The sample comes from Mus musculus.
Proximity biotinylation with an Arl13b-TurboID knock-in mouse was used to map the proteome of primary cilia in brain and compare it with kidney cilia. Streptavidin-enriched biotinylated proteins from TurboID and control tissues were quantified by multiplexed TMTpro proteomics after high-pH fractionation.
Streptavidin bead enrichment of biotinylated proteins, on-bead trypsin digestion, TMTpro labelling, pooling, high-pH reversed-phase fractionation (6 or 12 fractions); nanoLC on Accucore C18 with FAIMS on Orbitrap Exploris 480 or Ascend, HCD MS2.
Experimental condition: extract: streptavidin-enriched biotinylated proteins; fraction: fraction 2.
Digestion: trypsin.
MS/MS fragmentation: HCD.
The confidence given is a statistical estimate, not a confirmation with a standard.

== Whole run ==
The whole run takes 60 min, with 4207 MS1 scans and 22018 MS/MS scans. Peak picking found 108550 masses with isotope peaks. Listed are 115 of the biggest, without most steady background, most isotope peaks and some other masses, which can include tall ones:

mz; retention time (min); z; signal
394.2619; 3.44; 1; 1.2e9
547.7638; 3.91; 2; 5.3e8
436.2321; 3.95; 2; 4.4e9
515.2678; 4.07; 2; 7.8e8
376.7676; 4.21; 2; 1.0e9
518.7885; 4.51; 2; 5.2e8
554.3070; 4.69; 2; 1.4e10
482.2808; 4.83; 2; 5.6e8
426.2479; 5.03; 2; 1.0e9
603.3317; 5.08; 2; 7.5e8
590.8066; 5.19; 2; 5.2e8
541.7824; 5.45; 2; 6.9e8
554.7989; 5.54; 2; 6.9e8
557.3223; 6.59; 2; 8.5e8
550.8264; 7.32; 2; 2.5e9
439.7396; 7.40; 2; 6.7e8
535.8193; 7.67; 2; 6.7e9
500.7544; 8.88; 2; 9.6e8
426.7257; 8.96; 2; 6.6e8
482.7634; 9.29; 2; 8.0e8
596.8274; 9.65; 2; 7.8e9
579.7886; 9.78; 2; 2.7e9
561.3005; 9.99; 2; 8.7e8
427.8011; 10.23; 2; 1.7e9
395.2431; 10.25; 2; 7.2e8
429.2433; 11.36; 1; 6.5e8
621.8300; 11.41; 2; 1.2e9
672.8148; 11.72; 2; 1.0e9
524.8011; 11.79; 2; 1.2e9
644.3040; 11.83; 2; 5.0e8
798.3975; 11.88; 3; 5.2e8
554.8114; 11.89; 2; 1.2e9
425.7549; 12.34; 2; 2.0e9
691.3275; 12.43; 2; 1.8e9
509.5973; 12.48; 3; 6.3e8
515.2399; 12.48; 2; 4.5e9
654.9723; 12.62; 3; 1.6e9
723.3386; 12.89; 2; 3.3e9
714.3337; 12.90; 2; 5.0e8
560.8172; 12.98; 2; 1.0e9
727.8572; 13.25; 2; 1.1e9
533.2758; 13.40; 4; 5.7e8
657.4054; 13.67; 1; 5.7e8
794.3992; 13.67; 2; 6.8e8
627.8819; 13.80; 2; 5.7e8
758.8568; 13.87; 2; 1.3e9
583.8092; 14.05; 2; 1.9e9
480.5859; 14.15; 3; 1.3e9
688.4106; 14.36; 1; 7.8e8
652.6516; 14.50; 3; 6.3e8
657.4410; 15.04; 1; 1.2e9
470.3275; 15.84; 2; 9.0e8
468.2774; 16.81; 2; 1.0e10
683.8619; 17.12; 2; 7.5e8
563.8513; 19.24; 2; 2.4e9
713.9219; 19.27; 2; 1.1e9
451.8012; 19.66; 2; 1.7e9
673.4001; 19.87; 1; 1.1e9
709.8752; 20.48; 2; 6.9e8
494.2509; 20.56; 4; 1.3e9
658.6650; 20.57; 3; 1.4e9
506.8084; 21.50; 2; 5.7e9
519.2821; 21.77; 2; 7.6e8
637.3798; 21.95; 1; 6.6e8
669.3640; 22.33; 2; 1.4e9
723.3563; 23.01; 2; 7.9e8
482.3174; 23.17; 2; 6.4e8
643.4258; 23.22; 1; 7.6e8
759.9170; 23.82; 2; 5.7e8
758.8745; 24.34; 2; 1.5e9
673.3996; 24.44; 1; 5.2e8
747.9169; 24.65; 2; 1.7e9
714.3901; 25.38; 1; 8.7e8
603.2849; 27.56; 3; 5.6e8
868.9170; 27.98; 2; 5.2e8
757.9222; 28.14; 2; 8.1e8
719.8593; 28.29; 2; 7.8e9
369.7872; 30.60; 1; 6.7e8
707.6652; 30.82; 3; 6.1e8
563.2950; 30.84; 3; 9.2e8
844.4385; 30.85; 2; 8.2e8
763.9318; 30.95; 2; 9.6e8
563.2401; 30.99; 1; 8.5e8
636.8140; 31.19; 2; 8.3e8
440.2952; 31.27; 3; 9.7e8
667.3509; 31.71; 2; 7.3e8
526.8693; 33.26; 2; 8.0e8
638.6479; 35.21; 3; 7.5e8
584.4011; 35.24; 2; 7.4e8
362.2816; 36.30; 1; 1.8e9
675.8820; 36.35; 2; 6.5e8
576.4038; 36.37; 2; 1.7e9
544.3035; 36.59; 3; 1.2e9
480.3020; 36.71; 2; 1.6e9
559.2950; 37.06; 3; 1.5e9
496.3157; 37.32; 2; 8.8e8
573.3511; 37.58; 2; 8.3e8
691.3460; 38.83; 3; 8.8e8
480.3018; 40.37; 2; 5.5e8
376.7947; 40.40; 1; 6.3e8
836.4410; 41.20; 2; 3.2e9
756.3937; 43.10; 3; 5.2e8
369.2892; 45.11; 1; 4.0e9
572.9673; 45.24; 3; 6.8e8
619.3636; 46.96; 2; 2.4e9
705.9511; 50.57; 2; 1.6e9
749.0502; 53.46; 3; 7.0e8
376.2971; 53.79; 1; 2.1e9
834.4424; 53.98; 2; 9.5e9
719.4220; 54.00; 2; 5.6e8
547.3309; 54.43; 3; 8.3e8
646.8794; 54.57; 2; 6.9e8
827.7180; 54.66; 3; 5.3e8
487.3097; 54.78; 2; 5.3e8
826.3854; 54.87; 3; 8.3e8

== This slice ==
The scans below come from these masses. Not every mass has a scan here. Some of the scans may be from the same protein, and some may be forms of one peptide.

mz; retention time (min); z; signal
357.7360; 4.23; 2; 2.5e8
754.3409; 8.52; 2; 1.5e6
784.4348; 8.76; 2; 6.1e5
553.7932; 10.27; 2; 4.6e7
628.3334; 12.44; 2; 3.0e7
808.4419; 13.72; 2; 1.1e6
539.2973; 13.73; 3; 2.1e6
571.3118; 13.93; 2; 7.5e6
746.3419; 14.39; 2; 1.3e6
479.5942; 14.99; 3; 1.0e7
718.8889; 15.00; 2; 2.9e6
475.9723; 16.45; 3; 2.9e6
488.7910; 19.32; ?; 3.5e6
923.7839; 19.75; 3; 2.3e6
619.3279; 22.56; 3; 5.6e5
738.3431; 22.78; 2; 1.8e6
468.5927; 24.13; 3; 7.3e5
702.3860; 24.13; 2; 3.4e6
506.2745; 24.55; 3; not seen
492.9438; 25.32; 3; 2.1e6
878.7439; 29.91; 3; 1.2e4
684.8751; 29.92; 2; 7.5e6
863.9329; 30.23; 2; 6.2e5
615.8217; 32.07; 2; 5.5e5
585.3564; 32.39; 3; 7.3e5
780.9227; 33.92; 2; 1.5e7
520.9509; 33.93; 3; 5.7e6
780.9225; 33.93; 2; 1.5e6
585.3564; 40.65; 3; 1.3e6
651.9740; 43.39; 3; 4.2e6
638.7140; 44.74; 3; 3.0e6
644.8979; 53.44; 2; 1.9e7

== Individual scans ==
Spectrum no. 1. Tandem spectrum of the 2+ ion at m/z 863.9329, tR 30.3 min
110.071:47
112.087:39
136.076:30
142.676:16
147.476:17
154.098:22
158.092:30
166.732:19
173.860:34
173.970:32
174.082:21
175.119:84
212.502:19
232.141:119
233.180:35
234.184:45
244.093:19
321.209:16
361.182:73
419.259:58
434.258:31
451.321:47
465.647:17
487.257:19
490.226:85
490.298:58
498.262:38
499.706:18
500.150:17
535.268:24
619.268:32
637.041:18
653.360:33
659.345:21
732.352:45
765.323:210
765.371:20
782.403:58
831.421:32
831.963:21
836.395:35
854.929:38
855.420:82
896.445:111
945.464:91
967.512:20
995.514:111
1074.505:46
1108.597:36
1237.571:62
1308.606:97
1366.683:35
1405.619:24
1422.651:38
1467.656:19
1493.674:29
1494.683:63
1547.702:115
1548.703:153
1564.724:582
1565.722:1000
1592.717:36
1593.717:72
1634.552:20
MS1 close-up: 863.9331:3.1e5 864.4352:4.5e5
Best hit: (tmtpro)-NAYENVLEEEGR
Posterior probability: 99%
Interpreted peaks:
- 232.141: y2
- 896.445: b5
- 995.514: b6
- 1308.606: y11
- 945.464: y8
- 490.226: y4
- 175.119: y1
- 855.420: parent-17^2
- 361.182: y3
- 1237.571: y10
- 419.259: b1
- 782.403: b4
- 490.298: b2
- 1074.505: y9
- 732.352: y6
- 112.087: imm R-17
- 854.929: parent-18^2
- 1108.597: b7
- 1366.683: b9
- 653.360: b3
- 619.268: y5
- 831.421: y7
- 158.092: y1-17
- 136.076: imm Y
- 967.512: a6
- 765.371: b4-17

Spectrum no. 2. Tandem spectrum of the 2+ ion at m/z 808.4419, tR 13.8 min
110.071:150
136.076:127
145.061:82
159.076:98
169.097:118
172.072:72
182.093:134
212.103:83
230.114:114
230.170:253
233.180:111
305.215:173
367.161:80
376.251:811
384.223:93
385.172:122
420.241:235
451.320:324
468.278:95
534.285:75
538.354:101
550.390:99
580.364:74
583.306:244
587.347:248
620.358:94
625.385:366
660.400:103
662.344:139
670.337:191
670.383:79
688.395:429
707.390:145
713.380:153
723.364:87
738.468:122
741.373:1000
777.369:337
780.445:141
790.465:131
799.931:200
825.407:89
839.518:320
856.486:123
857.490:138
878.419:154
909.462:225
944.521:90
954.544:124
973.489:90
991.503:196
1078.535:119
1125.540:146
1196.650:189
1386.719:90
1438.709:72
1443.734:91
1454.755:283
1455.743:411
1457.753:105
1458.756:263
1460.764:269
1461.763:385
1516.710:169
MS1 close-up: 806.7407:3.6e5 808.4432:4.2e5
Best hit: (tmtpro)-DNQDTISSK(tmtpro)
Posterior probability: 99%
Interpreted peaks:
- 625.385: y3
- 777.369: b4
- 451.320: y1
- 839.518: y5
- 420.241: b1
- 799.931: parent-17^2
- 991.503: b6
- 1196.650: y8
- 305.215: cleaved tag
- 878.419: b5
- 662.344: b3
- 954.544: y6
- 738.468: y4
- 1078.535: b7
- 538.354: y2
- 973.489: b6-18
- 534.285: b2

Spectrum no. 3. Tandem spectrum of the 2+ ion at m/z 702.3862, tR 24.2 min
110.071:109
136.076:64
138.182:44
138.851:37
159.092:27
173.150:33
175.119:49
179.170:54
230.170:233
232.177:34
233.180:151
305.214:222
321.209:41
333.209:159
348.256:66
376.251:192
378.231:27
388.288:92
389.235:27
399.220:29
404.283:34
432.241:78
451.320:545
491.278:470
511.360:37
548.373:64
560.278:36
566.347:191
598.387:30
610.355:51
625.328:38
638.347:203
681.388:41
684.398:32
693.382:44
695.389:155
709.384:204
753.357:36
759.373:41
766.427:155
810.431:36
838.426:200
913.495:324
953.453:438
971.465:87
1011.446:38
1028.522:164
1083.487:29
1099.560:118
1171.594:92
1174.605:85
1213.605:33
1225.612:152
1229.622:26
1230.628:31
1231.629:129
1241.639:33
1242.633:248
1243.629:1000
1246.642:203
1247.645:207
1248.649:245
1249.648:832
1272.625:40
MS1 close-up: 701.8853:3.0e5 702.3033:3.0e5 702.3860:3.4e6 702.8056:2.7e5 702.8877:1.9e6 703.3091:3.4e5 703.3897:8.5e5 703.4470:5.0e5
Best hit: (tmtpro)-ADFAEDK(tmtpro)
Posterior probability: 99%
Interpreted peaks:
- 451.320: y1
- 491.278: b2
- 953.453: b6
- 913.495: y5
- 305.214: cleaved tag
- 709.384: b4
- 638.347: b3
- 838.426: b5
- 376.251: b1
- 566.347: y2
- 1028.522: y6
- 766.427: y4
- 695.389: y3
- 348.256: a1
- 610.355: a3
- 693.382: parent-18^2
- 681.388: a4
- 810.431: a5

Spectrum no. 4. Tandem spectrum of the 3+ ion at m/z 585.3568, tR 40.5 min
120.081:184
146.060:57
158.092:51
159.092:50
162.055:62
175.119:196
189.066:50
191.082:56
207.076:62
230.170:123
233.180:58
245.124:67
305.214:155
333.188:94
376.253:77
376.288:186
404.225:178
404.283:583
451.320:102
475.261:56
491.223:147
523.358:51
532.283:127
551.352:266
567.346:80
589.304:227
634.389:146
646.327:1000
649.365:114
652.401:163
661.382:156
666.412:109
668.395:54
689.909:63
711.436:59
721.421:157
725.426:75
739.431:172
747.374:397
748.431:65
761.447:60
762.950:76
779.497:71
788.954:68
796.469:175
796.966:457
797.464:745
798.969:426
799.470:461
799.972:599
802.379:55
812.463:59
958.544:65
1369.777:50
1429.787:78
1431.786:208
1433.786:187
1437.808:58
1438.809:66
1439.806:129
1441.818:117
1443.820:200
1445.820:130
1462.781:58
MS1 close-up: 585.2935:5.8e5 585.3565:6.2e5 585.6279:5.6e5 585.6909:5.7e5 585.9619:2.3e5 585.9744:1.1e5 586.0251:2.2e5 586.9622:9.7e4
Best hit: (tmtpro)-AWSVARLSQK(tmtpro)
Posterior probability: 90%
Interpreted peaks:
- 305.214: cleaved tag
- 649.365: b3
- 666.412: y3
- 451.320: y1
- 376.253: b1
- 779.497: y4
- 958.544: b6-17
- 748.431: b4
- 689.909: y9^2
- 159.092: imm W

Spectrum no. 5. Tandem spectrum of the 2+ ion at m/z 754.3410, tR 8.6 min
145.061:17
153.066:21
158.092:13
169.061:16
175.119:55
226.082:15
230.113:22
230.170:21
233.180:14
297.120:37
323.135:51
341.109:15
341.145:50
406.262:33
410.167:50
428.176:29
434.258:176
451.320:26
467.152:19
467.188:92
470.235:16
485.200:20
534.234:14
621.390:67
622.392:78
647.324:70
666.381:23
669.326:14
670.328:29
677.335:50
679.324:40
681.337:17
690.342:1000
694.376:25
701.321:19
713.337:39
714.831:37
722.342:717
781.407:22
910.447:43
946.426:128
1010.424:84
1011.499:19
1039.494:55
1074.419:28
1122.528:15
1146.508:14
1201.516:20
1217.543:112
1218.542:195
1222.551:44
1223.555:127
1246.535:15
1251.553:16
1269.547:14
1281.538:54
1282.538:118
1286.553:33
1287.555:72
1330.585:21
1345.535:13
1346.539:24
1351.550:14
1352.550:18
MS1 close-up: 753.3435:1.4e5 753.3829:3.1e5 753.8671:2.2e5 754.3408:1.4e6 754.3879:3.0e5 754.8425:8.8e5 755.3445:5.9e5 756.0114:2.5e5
Best hit: (tmtpro)-EPYSEEM(ox)M(ox)R
Posterior probability: 90%
Interpreted peaks:
- 722.342: parent-64^2
- 434.258: b1
- 1010.424: y8-64
- 1039.494: b6
- 175.119: y1
- 910.447: b5
- 406.262: a1
- 1074.419: y8
- 694.376: b3
- 666.381: a3
- 781.407: b4
- 1011.499: a6
- 1122.528: b7-64
- 534.234: y4-64
- 158.092: y1-17

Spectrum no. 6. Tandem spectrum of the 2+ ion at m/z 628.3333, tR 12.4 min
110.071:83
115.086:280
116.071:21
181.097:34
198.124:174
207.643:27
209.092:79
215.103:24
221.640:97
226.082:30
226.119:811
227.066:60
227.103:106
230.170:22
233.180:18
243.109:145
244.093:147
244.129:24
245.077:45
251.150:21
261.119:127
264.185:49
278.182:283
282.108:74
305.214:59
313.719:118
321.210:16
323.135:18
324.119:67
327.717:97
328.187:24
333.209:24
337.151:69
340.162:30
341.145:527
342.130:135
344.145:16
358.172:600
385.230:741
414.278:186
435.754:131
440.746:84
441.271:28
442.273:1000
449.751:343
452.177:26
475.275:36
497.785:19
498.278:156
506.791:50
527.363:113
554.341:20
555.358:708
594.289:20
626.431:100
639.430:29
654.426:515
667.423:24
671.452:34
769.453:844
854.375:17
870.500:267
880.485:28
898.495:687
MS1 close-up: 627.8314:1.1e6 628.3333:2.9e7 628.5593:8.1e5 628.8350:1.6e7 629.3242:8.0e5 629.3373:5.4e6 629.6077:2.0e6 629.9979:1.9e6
Best hit: (tmtpro)-HLVDEPQN
Posterior probability: 99%
Interpreted peaks:
- 442.273: b1
- 769.453: b4
- 226.119: internal-PQ
- 385.230: b4^2
- 555.358: b2
- 898.495: b5
- 358.172: y3
- 341.145: y3-17
- 654.426: b3
- 449.751: b5^2
- 870.500: a5
- 414.278: a1
- 198.124: internal-PQ-28
- 498.278: b6^2
- 244.093: y2-17
- 243.109: y2-18
- 342.130: internal-DEP
- 261.119: y2
- 527.363: a2
- 227.103: internal-EP
- 626.431: a3
- 440.746: b5-18^2
- 110.071: imm H
- 209.092: internal-EP-18
- 324.119: internal-DEP-18
- 227.066: internal-DE-18
- 305.214: cleaved tag
- 245.077: internal-DE
- 340.162: y3-18
- 880.485: b5-18
- 215.103: internal-VD
- 328.187: internal-LVD
- 344.145: internal-VDE

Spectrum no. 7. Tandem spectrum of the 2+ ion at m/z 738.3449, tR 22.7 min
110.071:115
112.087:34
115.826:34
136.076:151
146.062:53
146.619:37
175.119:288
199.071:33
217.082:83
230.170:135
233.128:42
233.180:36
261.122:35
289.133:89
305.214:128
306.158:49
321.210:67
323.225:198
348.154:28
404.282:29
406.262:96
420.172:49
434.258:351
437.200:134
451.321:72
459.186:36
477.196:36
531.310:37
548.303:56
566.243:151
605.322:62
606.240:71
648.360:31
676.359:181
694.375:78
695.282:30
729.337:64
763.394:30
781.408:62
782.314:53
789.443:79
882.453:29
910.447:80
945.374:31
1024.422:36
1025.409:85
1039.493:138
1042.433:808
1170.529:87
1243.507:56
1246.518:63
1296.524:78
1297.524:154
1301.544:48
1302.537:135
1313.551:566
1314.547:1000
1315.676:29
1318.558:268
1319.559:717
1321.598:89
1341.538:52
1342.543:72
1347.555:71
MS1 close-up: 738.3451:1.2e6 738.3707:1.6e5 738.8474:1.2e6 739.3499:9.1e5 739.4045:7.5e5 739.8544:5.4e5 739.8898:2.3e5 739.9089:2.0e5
Against scan 5, the neutral mass is about 31.99 Da lighter. Shared peaks include scan 5's b1, b3, b4, b5, b6 and y1. Shifted by that mass: that scan's y8 to 1042.433.
Best hit: (tmtpro)-EPYSEEMMR
Posterior probability: 99%
Interpreted peaks:
- 1042.433: y8
- 434.258: b1
- 175.119: y1
- 676.359: b3-18
- 566.243: y4
- 136.076: imm Y
- 1039.493: b6
- 437.200: y3
- 305.214: cleaved tag
- 406.262: a1
- 289.133: y2-17
- 1170.529: b7
- 1025.409: y8-17
- 910.447: b5
- 694.375: b3
- 606.240: internal-PYSEE
- 729.337: parent-18^2
- 781.408: b4
- 782.314: y6
- 420.172: y3-17
- 306.158: y2
- 531.310: b2
- 1024.422: y8-18
- 477.196: internal-PYSE
- 112.087: imm R-17
- 945.374: y7
- 695.282: y5
- 763.394: b4-18
- 882.453: a5
- 348.154: internal-PYS

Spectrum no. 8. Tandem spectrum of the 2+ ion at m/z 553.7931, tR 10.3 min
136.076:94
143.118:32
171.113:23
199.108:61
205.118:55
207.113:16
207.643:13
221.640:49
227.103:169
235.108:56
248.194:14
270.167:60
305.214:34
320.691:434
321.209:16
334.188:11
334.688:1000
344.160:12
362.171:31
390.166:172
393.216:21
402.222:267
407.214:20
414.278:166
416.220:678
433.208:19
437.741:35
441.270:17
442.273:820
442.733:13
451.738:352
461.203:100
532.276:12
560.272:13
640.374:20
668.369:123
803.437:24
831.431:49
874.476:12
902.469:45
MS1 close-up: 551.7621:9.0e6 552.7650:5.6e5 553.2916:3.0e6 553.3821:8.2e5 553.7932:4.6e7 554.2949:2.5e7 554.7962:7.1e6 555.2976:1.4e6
Best hit: (tmtpro)-HPEYAVS
Posterior probability: 85%
Interpreted peaks:
- 442.273: b1
- 416.220: b4^2
- 451.738: b5^2
- 390.166: internal-PEY
- 227.103: internal-PE
- 414.278: a1
- 668.369: b3
- 461.203: internal-PEYA
- 136.076: imm Y
- 199.108: internal-PE-28
- 235.108: internal-YA
- 205.118: y2
- 831.431: b4
- 902.469: b5
- 305.214: cleaved tag
- 143.118: internal-AV-28
- 803.437: a4
- 171.113: internal-AV
- 640.374: a3
- 407.214: b4-18^2
- 207.113: internal-YA-28
- 442.733: b5-18^2
- 560.272: internal-PEYAV
- 874.476: a5

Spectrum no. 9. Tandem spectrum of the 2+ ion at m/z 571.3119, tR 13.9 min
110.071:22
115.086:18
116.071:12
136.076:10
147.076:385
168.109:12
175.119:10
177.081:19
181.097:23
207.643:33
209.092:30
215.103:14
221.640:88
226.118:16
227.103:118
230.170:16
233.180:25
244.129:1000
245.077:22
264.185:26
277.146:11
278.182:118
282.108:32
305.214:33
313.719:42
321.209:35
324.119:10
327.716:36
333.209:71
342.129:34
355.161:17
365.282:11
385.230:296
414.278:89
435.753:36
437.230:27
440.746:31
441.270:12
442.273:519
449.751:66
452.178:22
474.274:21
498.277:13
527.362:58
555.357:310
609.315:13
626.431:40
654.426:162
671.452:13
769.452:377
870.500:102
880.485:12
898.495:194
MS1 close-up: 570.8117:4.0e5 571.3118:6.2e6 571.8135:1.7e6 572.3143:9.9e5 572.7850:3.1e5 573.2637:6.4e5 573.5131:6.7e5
Compared with scan 6, the neutral mass is about 114.04 Da lighter. Recurring here: that scan's b1, b2, b3, b4, b4^2, b5, b5^2 and b6^2. Shifted by that mass: scan 6's y2 to 147.076 (y1 here), y3 to 244.129 (y2 here).
Best hit: (tmtpro)-HLVDEPQ
Posterior probability: 99%
Interpreted peaks:
- 244.129: y2
- 442.273: b1
- 147.076: y1
- 769.452: b4
- 555.357: b2
- 385.230: b4^2
- 898.495: b5
- 654.426: b3
- 227.103: y2-17
- 870.500: a5
- 414.278: a1
- 449.751: b5^2
- 527.362: a2
- 626.431: a3
- 342.129: internal-DEP
- 305.214: cleaved tag
- 440.746: b5-18^2
- 245.077: internal-DE
- 110.071: imm H
- 355.161: y3-18
- 226.118: y2-18
- 215.103: internal-VD
- 498.277: b6^2
- 880.485: b5-18
- 324.119: internal-DEP-18

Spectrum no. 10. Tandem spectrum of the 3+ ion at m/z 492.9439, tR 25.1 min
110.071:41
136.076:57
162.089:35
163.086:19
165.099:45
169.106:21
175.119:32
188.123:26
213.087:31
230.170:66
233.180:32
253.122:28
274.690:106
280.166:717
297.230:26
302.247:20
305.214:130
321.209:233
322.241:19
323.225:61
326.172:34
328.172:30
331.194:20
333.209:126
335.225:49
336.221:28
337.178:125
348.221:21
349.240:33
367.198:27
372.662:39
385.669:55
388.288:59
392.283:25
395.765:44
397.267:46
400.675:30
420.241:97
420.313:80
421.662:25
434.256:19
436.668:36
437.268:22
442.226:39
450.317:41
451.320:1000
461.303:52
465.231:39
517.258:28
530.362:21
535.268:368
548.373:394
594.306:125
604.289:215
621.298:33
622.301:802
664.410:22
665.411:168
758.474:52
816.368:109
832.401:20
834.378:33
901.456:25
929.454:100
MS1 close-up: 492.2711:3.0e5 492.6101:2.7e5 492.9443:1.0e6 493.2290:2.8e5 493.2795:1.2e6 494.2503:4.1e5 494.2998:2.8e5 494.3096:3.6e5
Best hit: (tmtpro)-DDSPD(-h2o)LPK(tmtpro)
Posterior probability: 85%
Interpreted peaks:
- 451.320: y1
- 622.301: b3
- 548.373: y2
- 535.268: b2
- 604.289: b3-18
- 305.214: cleaved tag
- 594.306: a3
- 816.368: b5
- 274.690: y2^2
- 929.454: b6
- 420.241: b1
- 758.474: y4
- 517.258: b2-18
- 901.456: a6
- 530.362: y2-18

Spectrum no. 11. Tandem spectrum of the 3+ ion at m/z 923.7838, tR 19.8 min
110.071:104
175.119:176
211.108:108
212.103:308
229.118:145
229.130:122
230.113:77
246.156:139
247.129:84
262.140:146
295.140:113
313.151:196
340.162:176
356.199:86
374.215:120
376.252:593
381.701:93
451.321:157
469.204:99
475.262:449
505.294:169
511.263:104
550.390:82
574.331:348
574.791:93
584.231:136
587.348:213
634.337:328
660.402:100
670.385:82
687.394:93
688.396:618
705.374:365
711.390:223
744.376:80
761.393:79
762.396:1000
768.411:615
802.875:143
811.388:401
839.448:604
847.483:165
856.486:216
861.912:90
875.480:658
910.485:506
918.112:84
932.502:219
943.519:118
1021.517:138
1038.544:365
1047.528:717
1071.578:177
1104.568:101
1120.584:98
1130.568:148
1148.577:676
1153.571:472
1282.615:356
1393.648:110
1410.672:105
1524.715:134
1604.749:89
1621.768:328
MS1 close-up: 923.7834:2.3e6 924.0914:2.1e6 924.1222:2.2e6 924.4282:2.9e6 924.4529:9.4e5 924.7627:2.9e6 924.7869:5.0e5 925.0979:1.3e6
Best hit: (tmtpro)-AEEAGIGDTPNQEDQAAGHVTQAR
Posterior probability: 99%
Interpreted peaks:
- 762.396: b5
- 1047.528: b8
- 1148.577: b9
- 875.480: b6
- 768.411: y7
- 839.448: y8
- 376.252: b1
- 910.485: y9
- 1153.571: y11
- 475.262: y4
- 811.388: y15^2
- 1038.544: y10
- 705.374: b4
- 1282.615: y12
- 574.331: y5
- 634.337: b3
- 1621.768: y15
- 212.103: internal-PN
- 711.390: y6
- 932.502: b7
- 313.151: internal-TPN
- 340.162: internal-PNQ
- 175.119: y1
- 505.294: b2
- 847.483: a6
- 1130.568: b9-18
- 802.875: y15-17^2
- 246.156: y2
- 1021.517: y10-17
- 584.231: internal-PNQED
- 1524.715: y14
- 229.130: y2-17
- 374.215: y3
- 295.140: internal-TPN-18
- 1393.648: y13-17
- 1410.672: y13
- 511.263: y10-17^2
- 110.071: imm H
- 469.204: internal-PNQE
- 1120.584: a9
- 861.912: y16^2
- 1604.749: y15-17
- 356.199: y6^2
- 918.112: parent-17^3
- 230.113: internal-TQ

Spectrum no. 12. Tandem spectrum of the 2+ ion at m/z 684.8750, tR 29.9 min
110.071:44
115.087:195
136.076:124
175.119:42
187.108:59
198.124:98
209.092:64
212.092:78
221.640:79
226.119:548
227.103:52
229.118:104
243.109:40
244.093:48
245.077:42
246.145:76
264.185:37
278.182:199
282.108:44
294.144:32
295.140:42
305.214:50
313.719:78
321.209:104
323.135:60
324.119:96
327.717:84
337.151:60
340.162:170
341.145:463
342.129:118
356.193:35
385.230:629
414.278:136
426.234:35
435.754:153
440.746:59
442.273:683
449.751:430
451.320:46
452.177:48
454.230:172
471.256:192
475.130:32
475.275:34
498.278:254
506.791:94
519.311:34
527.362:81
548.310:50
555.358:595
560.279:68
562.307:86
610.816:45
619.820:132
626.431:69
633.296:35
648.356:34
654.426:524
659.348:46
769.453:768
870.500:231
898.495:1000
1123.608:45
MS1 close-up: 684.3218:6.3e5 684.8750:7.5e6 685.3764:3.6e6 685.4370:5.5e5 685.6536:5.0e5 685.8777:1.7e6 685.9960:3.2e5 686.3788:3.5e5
Relative to scan 6, the neutral mass is about 113.08 Da heavier. Recurring here: that scan's b1, b2, b3, b4, b4^2, b5, b5^2 and b6^2. Shifted by that mass: scan 6's y3 to 471.256 (y4 here).
Best hit: (tmtpro)-HLVDEPQNL
Posterior probability: 99%
Interpreted peaks:
- 898.495: b5
- 769.453: b4
- 442.273: b1
- 385.230: b4^2
- 555.358: b2
- 226.119: internal-PQ
- 654.426: b3
- 449.751: b5^2
- 498.278: b6^2
- 870.500: a5
- 471.256: y4
- 454.230: y4-17
- 340.162: internal-PQN
- 414.278: a1
- 342.129: internal-DEP
- 229.118: y2-17
- 198.124: internal-PQ-28
- 324.119: internal-DEP-18
- 562.307: b7^2
- 527.362: a2
- 246.145: y2
- 626.431: a3
- 209.092: internal-EP-18
- 440.746: b5-18^2
- 227.103: internal-EP
- 305.214: cleaved tag
- 610.816: b8-17^2
- 1123.608: b7
- 110.071: imm H
- 245.077: internal-DE
- 243.109: internal-QN
- 356.193: y3-18

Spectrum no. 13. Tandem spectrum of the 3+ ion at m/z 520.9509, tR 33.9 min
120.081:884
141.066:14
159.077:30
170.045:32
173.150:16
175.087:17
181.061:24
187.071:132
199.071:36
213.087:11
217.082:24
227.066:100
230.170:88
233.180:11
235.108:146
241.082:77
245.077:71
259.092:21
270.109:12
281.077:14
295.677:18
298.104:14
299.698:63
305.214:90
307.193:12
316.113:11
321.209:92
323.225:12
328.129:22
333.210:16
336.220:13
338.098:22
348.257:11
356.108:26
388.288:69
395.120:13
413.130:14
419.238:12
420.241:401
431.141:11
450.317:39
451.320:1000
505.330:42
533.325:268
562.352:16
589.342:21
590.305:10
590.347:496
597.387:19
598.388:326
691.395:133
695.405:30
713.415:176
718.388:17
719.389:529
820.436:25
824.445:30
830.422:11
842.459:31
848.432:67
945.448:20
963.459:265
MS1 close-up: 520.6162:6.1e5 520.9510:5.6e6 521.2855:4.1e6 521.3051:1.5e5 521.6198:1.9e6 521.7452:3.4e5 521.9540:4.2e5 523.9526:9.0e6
Best hit: (tmtpro)-DLGEEN(deam)FK(tmtpro)
Posterior probability: 99%
Interpreted peaks:
- 451.320: y1
- 120.081: imm F
- 719.389: b4
- 590.347: b3
- 420.241: b1
- 598.388: y2
- 533.325: b2
- 963.459: b6
- 713.415: y3
- 691.395: a4
- 187.071: internal-GE
- 227.066: internal-EN(deam)-18
- 305.214: cleaved tag
- 241.082: internal-EE-18
- 245.077: internal-EN(deam)
- 848.432: b5
- 299.698: y2^2
- 505.330: a2
- 842.459: y4
- 159.077: internal-GE-28
- 695.405: y3-18
- 824.445: y4-18
- 820.436: a5
- 217.082: internal-EN(deam)-28
- 259.092: internal-EE
- 945.448: b6-18
- 562.352: a3
- 298.104: internal-GEE-18
- 830.422: b5-18
- 431.141: internal-GEEN(deam)
- 316.113: internal-GEE

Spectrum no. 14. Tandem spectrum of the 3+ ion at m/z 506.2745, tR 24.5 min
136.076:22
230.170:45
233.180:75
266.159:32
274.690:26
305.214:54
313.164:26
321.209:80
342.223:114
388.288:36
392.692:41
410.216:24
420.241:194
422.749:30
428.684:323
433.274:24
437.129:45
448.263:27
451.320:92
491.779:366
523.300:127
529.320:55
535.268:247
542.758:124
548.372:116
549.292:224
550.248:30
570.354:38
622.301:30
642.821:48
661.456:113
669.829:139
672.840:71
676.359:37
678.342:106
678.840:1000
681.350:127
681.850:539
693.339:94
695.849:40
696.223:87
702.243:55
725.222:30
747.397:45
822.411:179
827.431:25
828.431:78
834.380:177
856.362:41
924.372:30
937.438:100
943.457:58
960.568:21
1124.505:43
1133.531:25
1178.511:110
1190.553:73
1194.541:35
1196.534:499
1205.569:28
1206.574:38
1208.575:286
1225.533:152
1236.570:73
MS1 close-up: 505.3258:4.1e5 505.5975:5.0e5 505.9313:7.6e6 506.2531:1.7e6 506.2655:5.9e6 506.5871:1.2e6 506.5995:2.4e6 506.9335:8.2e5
Against scan 10, this peptide measures about 39.99 Da heavier. Recurring here: that scan's b1, b2, b3, y1, y2 and y2^2. Shifted by that mass: that scan's b5 to 856.362.
Best hit: (tmtpro)-DDSPDLPK(tmtpro) plus a sodium ion in place of a proton (+21.982 Da), site not determined
Posterior probability: 90%
Interpreted peaks:
- 491.779: y6^2
- 535.268: b2
- 549.292: y7^2
- 420.241: b1
- 548.372: y2
- 661.456: y3
- 451.320: y1
- 305.214: cleaved tag
- 437.129: internal-DSPD(na)
- 856.362: b5
- 622.301: b3
- 448.263: y5^2
- 274.690: y2^2

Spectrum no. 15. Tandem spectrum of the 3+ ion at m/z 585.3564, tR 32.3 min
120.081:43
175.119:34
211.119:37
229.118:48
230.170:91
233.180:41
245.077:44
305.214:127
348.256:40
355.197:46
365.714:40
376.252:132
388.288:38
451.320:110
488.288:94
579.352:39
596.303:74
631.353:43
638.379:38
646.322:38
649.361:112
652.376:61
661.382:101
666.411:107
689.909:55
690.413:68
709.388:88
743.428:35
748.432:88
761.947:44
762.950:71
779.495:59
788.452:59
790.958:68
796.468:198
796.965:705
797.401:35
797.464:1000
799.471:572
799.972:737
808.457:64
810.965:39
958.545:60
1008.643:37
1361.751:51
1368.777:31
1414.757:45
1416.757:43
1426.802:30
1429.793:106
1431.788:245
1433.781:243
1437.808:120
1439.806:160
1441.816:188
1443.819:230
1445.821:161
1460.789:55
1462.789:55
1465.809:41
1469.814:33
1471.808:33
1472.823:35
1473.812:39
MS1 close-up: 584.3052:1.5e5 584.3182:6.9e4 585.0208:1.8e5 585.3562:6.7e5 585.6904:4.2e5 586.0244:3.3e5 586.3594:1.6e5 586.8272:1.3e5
Same precursor as scan 4, but 8 min earlier. Recurring here: scan 4's b1, b3, b4, y1, y3, y4 and y9^2.
Best hit: (tmtpro)-AWSVARLSQK(tmtpro)
Posterior probability: 90%
Interpreted peaks:
- 376.252: b1
- 305.214: cleaved tag
- 649.361: b3
- 451.320: y1
- 666.411: y3
- 488.288: b6^2
- 748.432: b4
- 690.413: y9^2+i
- 652.376: b9^2
- 958.545: b6-17
- 779.495: y4
- 689.909: y9^2
- 631.353: b3-18
- 348.256: a1
- 579.352: parent-18^3

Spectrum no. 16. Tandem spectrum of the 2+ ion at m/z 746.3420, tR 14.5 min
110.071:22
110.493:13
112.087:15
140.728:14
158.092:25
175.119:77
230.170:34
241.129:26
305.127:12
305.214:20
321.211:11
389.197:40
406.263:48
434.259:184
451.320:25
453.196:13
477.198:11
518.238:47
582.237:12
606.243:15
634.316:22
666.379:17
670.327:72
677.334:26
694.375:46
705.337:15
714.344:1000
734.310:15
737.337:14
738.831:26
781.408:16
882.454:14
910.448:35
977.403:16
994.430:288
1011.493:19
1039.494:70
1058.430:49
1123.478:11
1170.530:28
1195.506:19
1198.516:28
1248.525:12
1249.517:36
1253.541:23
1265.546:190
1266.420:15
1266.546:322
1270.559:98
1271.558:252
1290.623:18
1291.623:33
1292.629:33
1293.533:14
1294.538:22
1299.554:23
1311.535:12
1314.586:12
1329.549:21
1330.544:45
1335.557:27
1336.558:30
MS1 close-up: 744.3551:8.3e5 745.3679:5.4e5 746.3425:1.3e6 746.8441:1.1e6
Relative to scan 5, this peptide measures about 16.00 Da lighter. Shared peaks include that scan's b1, b3, b4, b5, b6 and y1. Shifted by that mass: scan 5's y8 to 1058.430.
Best hit: (tmtpro)-EPYSEEMM(ox)R
Posterior probability: 98%
Interpreted peaks:
- 714.344: parent-64^2
- 994.430: y8-64
- 434.259: b1
- 175.119: y1
- 1039.494: b6
- 1058.430: y8
- 406.263: a1
- 518.238: y4-64
- 694.375: b3
- 389.197: y3-64
- 910.448: b5
- 1170.530: b7
- 158.092: y1-17
- 1299.554: b8-18
- 305.214: cleaved tag
- 1011.493: a6
- 666.379: a3
- 781.408: b4
- 734.310: y6-64
- 112.087: imm R-17
- 882.454: a5
- 737.337: parent-18^2
- 453.196: y3
- 582.237: y4
- 305.127: y2-17

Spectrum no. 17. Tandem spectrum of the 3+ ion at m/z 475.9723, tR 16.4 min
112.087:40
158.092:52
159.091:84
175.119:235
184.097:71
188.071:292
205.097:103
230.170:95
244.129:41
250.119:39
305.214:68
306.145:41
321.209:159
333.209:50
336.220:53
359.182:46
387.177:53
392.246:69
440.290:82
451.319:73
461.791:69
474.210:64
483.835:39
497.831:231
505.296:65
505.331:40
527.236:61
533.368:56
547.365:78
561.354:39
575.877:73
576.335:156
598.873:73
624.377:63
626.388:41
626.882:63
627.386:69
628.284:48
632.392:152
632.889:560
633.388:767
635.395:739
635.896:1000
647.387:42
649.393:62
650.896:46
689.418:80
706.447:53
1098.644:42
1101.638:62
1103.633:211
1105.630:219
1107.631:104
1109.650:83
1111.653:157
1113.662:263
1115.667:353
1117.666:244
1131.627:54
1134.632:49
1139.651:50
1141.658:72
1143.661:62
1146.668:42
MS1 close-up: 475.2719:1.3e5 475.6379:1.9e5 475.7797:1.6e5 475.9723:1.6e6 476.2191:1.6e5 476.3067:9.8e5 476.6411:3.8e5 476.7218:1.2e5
Best hit: (tmtpro)-SLGK(tmtpro)VGTR
Posterior probability: 90%
Interpreted peaks:
- 175.119: y1
- 497.831: b4^2
- 547.365: b5^2
- 575.877: b6^2
- 392.246: b1
- 305.214: cleaved tag
- 158.092: y1-17
- 112.087: imm R-17
- 505.331: b2

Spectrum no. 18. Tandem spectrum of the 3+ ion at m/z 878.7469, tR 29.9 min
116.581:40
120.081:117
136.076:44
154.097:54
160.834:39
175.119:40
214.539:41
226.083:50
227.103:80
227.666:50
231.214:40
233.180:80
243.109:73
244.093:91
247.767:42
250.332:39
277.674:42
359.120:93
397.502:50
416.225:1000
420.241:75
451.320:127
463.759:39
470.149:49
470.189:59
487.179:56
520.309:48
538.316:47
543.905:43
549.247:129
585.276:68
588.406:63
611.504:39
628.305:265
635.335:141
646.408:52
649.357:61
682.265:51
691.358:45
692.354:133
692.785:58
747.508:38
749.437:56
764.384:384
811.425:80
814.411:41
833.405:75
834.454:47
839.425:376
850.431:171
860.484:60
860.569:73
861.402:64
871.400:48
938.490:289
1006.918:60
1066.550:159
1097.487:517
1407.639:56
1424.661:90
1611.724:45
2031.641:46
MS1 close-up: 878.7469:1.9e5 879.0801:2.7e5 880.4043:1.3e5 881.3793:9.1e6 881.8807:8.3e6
Best hit: (tmtpro)-TNN(deam)GFVQNEDIPEQDPDPGSR
Posterior probability: 98%
Interpreted peaks:
- 416.225: y4
- 1097.487: y10
- 839.425: b5
- 938.490: b6
- 628.305: y6
- 1066.550: b7
- 635.335: b3
- 692.354: b4
- 549.247: y10^2
- 120.081: imm F
- 359.120: internal-NED
- 244.093: internal-NE
- 1424.661: b10
- 227.103: internal-PE
- 811.425: a5
- 243.109: internal-QN
- 470.189: internal-PEQD
- 1407.639: b10-17
- 487.179: internal-QNED
- 682.265: internal-PEQDPD
- 226.083: internal-NE-18
- 520.309: b2
- 175.119: y1

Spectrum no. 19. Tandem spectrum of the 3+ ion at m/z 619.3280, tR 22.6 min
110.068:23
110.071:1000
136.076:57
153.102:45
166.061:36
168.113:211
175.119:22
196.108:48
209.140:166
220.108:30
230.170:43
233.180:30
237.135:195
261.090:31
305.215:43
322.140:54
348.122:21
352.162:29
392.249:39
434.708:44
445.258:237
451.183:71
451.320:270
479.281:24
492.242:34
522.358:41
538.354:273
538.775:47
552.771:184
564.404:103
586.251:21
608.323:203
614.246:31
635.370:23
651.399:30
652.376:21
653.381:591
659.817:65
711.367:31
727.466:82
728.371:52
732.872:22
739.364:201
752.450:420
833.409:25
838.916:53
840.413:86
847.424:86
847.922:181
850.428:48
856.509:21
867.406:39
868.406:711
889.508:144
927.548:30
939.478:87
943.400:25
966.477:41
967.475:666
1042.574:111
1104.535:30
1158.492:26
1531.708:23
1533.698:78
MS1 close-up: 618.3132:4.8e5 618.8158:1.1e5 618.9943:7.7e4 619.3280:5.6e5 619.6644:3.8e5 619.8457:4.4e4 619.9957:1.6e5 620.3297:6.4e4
Best hit: (tmtpro)-SSEMEVHVDSK(tmtpro)
Posterior probability: 99%
Interpreted peaks:
- 110.071: imm H
- 868.406: b5
- 967.475: b6
- 653.381: y3
- 752.450: y4
- 538.354: y2
- 451.320: y1
- 445.258: y5^2
- 608.323: b3
- 739.364: b4
- 237.135: internal-VH
- 552.771: b7^2
- 209.140: internal-VH-28
- 889.508: y5
- 939.478: a6
- 840.413: a5
- 659.817: b9^2
- 305.215: cleaved tag
- 392.249: b1
- 261.090: internal-EM
- 711.367: a4
- 1104.535: b7
- 352.162: internal-HVD
- 479.281: b2
- 635.370: y3-18
- 732.872: y10^2
- 348.122: internal-SEM

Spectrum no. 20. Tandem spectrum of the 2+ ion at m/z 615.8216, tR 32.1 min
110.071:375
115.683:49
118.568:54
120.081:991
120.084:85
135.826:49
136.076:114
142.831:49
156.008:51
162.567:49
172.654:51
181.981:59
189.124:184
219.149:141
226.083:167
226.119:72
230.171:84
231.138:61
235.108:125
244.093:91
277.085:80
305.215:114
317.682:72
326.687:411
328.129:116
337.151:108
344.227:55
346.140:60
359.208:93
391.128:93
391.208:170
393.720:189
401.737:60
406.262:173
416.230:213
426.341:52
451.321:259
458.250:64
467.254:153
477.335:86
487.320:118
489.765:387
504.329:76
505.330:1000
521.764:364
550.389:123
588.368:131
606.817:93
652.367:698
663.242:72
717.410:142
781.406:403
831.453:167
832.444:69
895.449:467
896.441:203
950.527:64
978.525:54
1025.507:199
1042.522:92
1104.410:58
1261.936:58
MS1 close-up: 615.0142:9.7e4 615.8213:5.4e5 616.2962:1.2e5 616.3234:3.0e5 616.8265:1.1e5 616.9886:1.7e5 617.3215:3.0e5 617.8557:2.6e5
Best hit: (tmtpro)-TVM(ox)ENFVA
Posterior probability: 99%
Interpreted peaks:
- 505.330: b2
- 120.081: imm F
- 652.367: b3
- 895.449: b5
- 781.406: b4
- 189.124: y2
- 406.262: b1
- 831.453: b5-64
- 226.083: internal-EN-18
- 717.410: b4-64
- 588.368: b3-64
- 487.320: b2-18
- 305.215: cleaved tag
- 391.128: internal-M(ox)EN
- 606.817: parent-18^2
- 1042.522: b6
- 244.093: internal-EN
- 477.335: a2
- 277.085: internal-M(ox)E
- 978.525: b6-64

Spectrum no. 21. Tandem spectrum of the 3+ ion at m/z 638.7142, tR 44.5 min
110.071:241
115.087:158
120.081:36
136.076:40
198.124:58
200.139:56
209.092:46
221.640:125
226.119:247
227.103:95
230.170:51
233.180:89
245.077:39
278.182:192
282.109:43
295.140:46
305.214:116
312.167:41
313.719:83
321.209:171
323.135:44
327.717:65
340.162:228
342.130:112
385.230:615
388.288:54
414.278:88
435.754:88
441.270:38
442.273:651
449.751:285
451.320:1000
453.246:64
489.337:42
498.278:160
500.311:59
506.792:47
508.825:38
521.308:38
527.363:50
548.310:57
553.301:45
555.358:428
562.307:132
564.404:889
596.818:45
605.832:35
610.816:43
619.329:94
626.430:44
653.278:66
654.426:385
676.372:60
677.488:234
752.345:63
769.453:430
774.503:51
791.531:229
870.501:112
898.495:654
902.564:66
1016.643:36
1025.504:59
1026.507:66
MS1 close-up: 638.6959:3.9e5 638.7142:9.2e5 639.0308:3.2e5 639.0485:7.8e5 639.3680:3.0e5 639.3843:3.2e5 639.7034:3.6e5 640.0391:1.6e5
Compared with scan 12, this peptide measures about 545.39 Da heavier. Recurring here: that scan's b2, b3, b4, b4^2, b5, b5^2, b6^2 and b7^2. Shifted by that mass: scan 12's y2 to 791.531 (y4 here), y4 to 1016.643 (y6 here).
Best hit: (tmtpro)-HLVDEPQNLIK(tmtpro)
Posterior probability: 99%
Interpreted peaks:
- 451.320: y1
- 564.404: y2
- 898.495: b5
- 442.273: b1
- 385.230: b4^2
- 769.453: b4
- 555.358: b2
- 654.426: b3
- 449.751: b5^2
- 226.119: internal-PQ
- 110.071: imm H
- 677.488: y3
- 791.531: y4
- 340.162: internal-PQN
- 278.182: b2^2
- 498.278: b6^2
- 562.307: b7^2
- 221.640: b1^2
- 305.214: cleaved tag
- 342.130: internal-DEP
- 870.501: a5
- 227.103: internal-EP
- 619.329: b8^2
- 414.278: a1
- 902.564: y5-17
- 327.717: b3^2
- 453.246: internal-PQNL
- 500.311: y6-17^2
- 198.124: internal-PQ-28
- 774.503: y4-17
- 527.363: a2
- 209.092: internal-EP-18
- 553.301: b7-18^2
- 626.430: a3
- 610.816: b8-17^2
- 245.077: internal-DE
- 508.825: y6^2
- 1016.643: y6

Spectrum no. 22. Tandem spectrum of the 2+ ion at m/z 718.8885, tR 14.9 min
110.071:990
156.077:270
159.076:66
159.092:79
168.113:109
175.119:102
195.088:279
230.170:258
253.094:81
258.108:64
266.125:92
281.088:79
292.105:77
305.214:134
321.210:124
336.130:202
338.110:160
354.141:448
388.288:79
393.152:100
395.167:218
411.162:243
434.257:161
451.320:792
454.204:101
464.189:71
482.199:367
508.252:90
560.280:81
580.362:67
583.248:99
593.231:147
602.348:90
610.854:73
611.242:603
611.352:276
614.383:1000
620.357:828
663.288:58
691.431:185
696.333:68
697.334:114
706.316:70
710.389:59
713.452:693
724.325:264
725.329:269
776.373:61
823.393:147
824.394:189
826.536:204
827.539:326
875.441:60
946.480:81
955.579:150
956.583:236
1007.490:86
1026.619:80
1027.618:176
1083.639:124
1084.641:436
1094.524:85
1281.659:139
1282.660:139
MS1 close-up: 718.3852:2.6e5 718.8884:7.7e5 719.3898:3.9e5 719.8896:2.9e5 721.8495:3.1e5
Best hit: TDHGAEIVYK(tmtpro)
Posterior probability: 99%
Interpreted peaks:
- 614.383: y2
- 110.071: imm H
- 451.320: y1
- 713.452: y3
- 611.242: b6
- 354.141: b3
- 482.199: b5
- 195.088: internal-HG
- 724.325: b7
- 411.162: b4
- 395.167: internal-HGAE
- 826.536: y4
- 336.130: b3-18
- 955.579: y5
- 823.393: b8
- 593.231: b6-18
- 305.214: cleaved tag
- 1083.639: y7
- 454.204: a5
- 393.152: b4-18
- 583.248: a6
- 266.125: internal-HGA
- 253.094: internal-DH
- 1026.619: y6
- 610.854: y8^2
- 464.189: b5-18
- 706.316: b7-18
- 696.333: a7
- 258.108: internal-GAE

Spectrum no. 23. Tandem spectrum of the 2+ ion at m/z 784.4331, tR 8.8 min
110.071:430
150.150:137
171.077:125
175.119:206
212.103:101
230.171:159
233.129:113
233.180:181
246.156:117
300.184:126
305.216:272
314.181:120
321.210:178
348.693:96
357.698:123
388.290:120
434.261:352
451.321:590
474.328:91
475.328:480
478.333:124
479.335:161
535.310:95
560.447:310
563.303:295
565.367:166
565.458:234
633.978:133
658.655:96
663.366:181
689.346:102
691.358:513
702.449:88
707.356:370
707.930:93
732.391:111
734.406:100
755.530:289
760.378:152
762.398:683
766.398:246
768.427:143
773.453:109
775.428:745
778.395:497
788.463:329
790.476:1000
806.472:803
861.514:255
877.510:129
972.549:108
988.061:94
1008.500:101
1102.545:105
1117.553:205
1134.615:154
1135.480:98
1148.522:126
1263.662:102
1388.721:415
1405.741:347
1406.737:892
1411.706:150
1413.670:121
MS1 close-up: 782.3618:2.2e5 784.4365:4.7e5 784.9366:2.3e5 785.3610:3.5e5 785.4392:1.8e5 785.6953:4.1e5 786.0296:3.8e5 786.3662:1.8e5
Best hit: no confident match

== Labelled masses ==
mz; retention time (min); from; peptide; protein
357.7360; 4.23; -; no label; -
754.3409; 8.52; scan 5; (tmtpro)-EPYSEEM(ox)M(ox)R; Tjp1
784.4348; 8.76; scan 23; no label; -
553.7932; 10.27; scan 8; (tmtpro)-HPEYAVS; ALB of Bos taurus, a contaminant
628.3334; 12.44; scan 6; (tmtpro)-HLVDEPQN; ALB of Bos taurus, a contaminant
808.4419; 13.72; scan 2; (tmtpro)-DNQDTISSK(tmtpro); ALB of Bos taurus, a contaminant
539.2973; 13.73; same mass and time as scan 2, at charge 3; (tmtpro)-DNQDTISSK(tmtpro); ALB of Bos taurus, a contaminant
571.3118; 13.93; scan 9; (tmtpro)-HLVDEPQ; ALB of Bos taurus, a contaminant
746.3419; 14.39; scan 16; (tmtpro)-EPYSEEMM(ox)R; Tjp1
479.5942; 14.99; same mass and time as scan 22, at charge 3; TDHGAEIVYK(tmtpro); Mapt
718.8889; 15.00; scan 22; TDHGAEIVYK(tmtpro); Mapt
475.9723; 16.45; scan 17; (tmtpro)-SLGK(tmtpro)VGTR; ALB of Bos taurus, a contaminant
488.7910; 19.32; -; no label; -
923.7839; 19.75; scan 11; (tmtpro)-AEEAGIGDTPNQEDQAAGHVTQAR; a variant or close relative of Mapt
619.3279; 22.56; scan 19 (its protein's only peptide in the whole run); (tmtpro)-SSEMEVHVDSK(tmtpro); Phactr4 (rests on one peptide)
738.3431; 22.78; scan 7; (tmtpro)-EPYSEEMMR; Tjp1
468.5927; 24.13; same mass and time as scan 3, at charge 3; (tmtpro)-ADFAEDK(tmtpro); ALB of Bos taurus, a contaminant
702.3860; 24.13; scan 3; (tmtpro)-ADFAEDK(tmtpro); ALB of Bos taurus, a contaminant
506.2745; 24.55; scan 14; (tmtpro)-DDSPDLPK(tmtpro) and a sodium ion in place of a proton (+21.982 Da), position not fixed by the fragments; ALB of Bos taurus, a contaminant
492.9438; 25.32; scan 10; (tmtpro)-DDSPD(-h2o)LPK(tmtpro); ALB of Bos taurus, a contaminant
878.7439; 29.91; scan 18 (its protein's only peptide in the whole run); (tmtpro)-TNN(deam)GFVQNEDIPEQDPDPGSR; Slc3a1 (rests on one peptide)
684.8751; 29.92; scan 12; (tmtpro)-HLVDEPQNL; ALB of Bos taurus, a contaminant
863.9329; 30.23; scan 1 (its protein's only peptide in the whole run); (tmtpro)-NAYENVLEEEGR; Pdzk1ip1 (rests on one peptide)
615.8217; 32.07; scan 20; (tmtpro)-TVM(ox)ENFVA; ALB of Bos taurus, a contaminant
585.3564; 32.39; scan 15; (tmtpro)-AWSVARLSQK(tmtpro); ALB of Bos taurus, a contaminant
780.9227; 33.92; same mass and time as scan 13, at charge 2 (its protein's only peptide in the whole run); (tmtpro)-DLGEEN(deam)FK(tmtpro); ALB of Homo sapiens, a contaminant (rests on one peptide)
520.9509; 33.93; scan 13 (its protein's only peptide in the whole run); (tmtpro)-DLGEEN(deam)FK(tmtpro); ALB of Homo sapiens, a contaminant (rests on one peptide)
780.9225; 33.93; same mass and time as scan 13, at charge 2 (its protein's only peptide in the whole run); (tmtpro)-DLGEEN(deam)FK(tmtpro); ALB of Homo sapiens, a contaminant (rests on one peptide)
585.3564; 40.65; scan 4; (tmtpro)-AWSVARLSQK(tmtpro); ALB of Bos taurus, a contaminant
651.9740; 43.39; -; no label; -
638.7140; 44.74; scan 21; (tmtpro)-HLVDEPQNLIK(tmtpro); ALB of Bos taurus, a contaminant
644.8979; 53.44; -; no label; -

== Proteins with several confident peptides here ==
- Scans 2, 3, 4, 6, 8, 9, 10, 12, 14, 15, 17, 20 and 21: 11 peptides of Albumin (ALB, P02769, Bos taurus), a common contaminant. These scans cover residues 131-138, 236-245, 289-297, 330-336, 361-367, 402-412, 452-459 and 569-576 of its 607 residues.
- Scans 11 and 22: 2 peptides of Microtubule-associated protein tau (Mapt, P10637) or of its close relatives.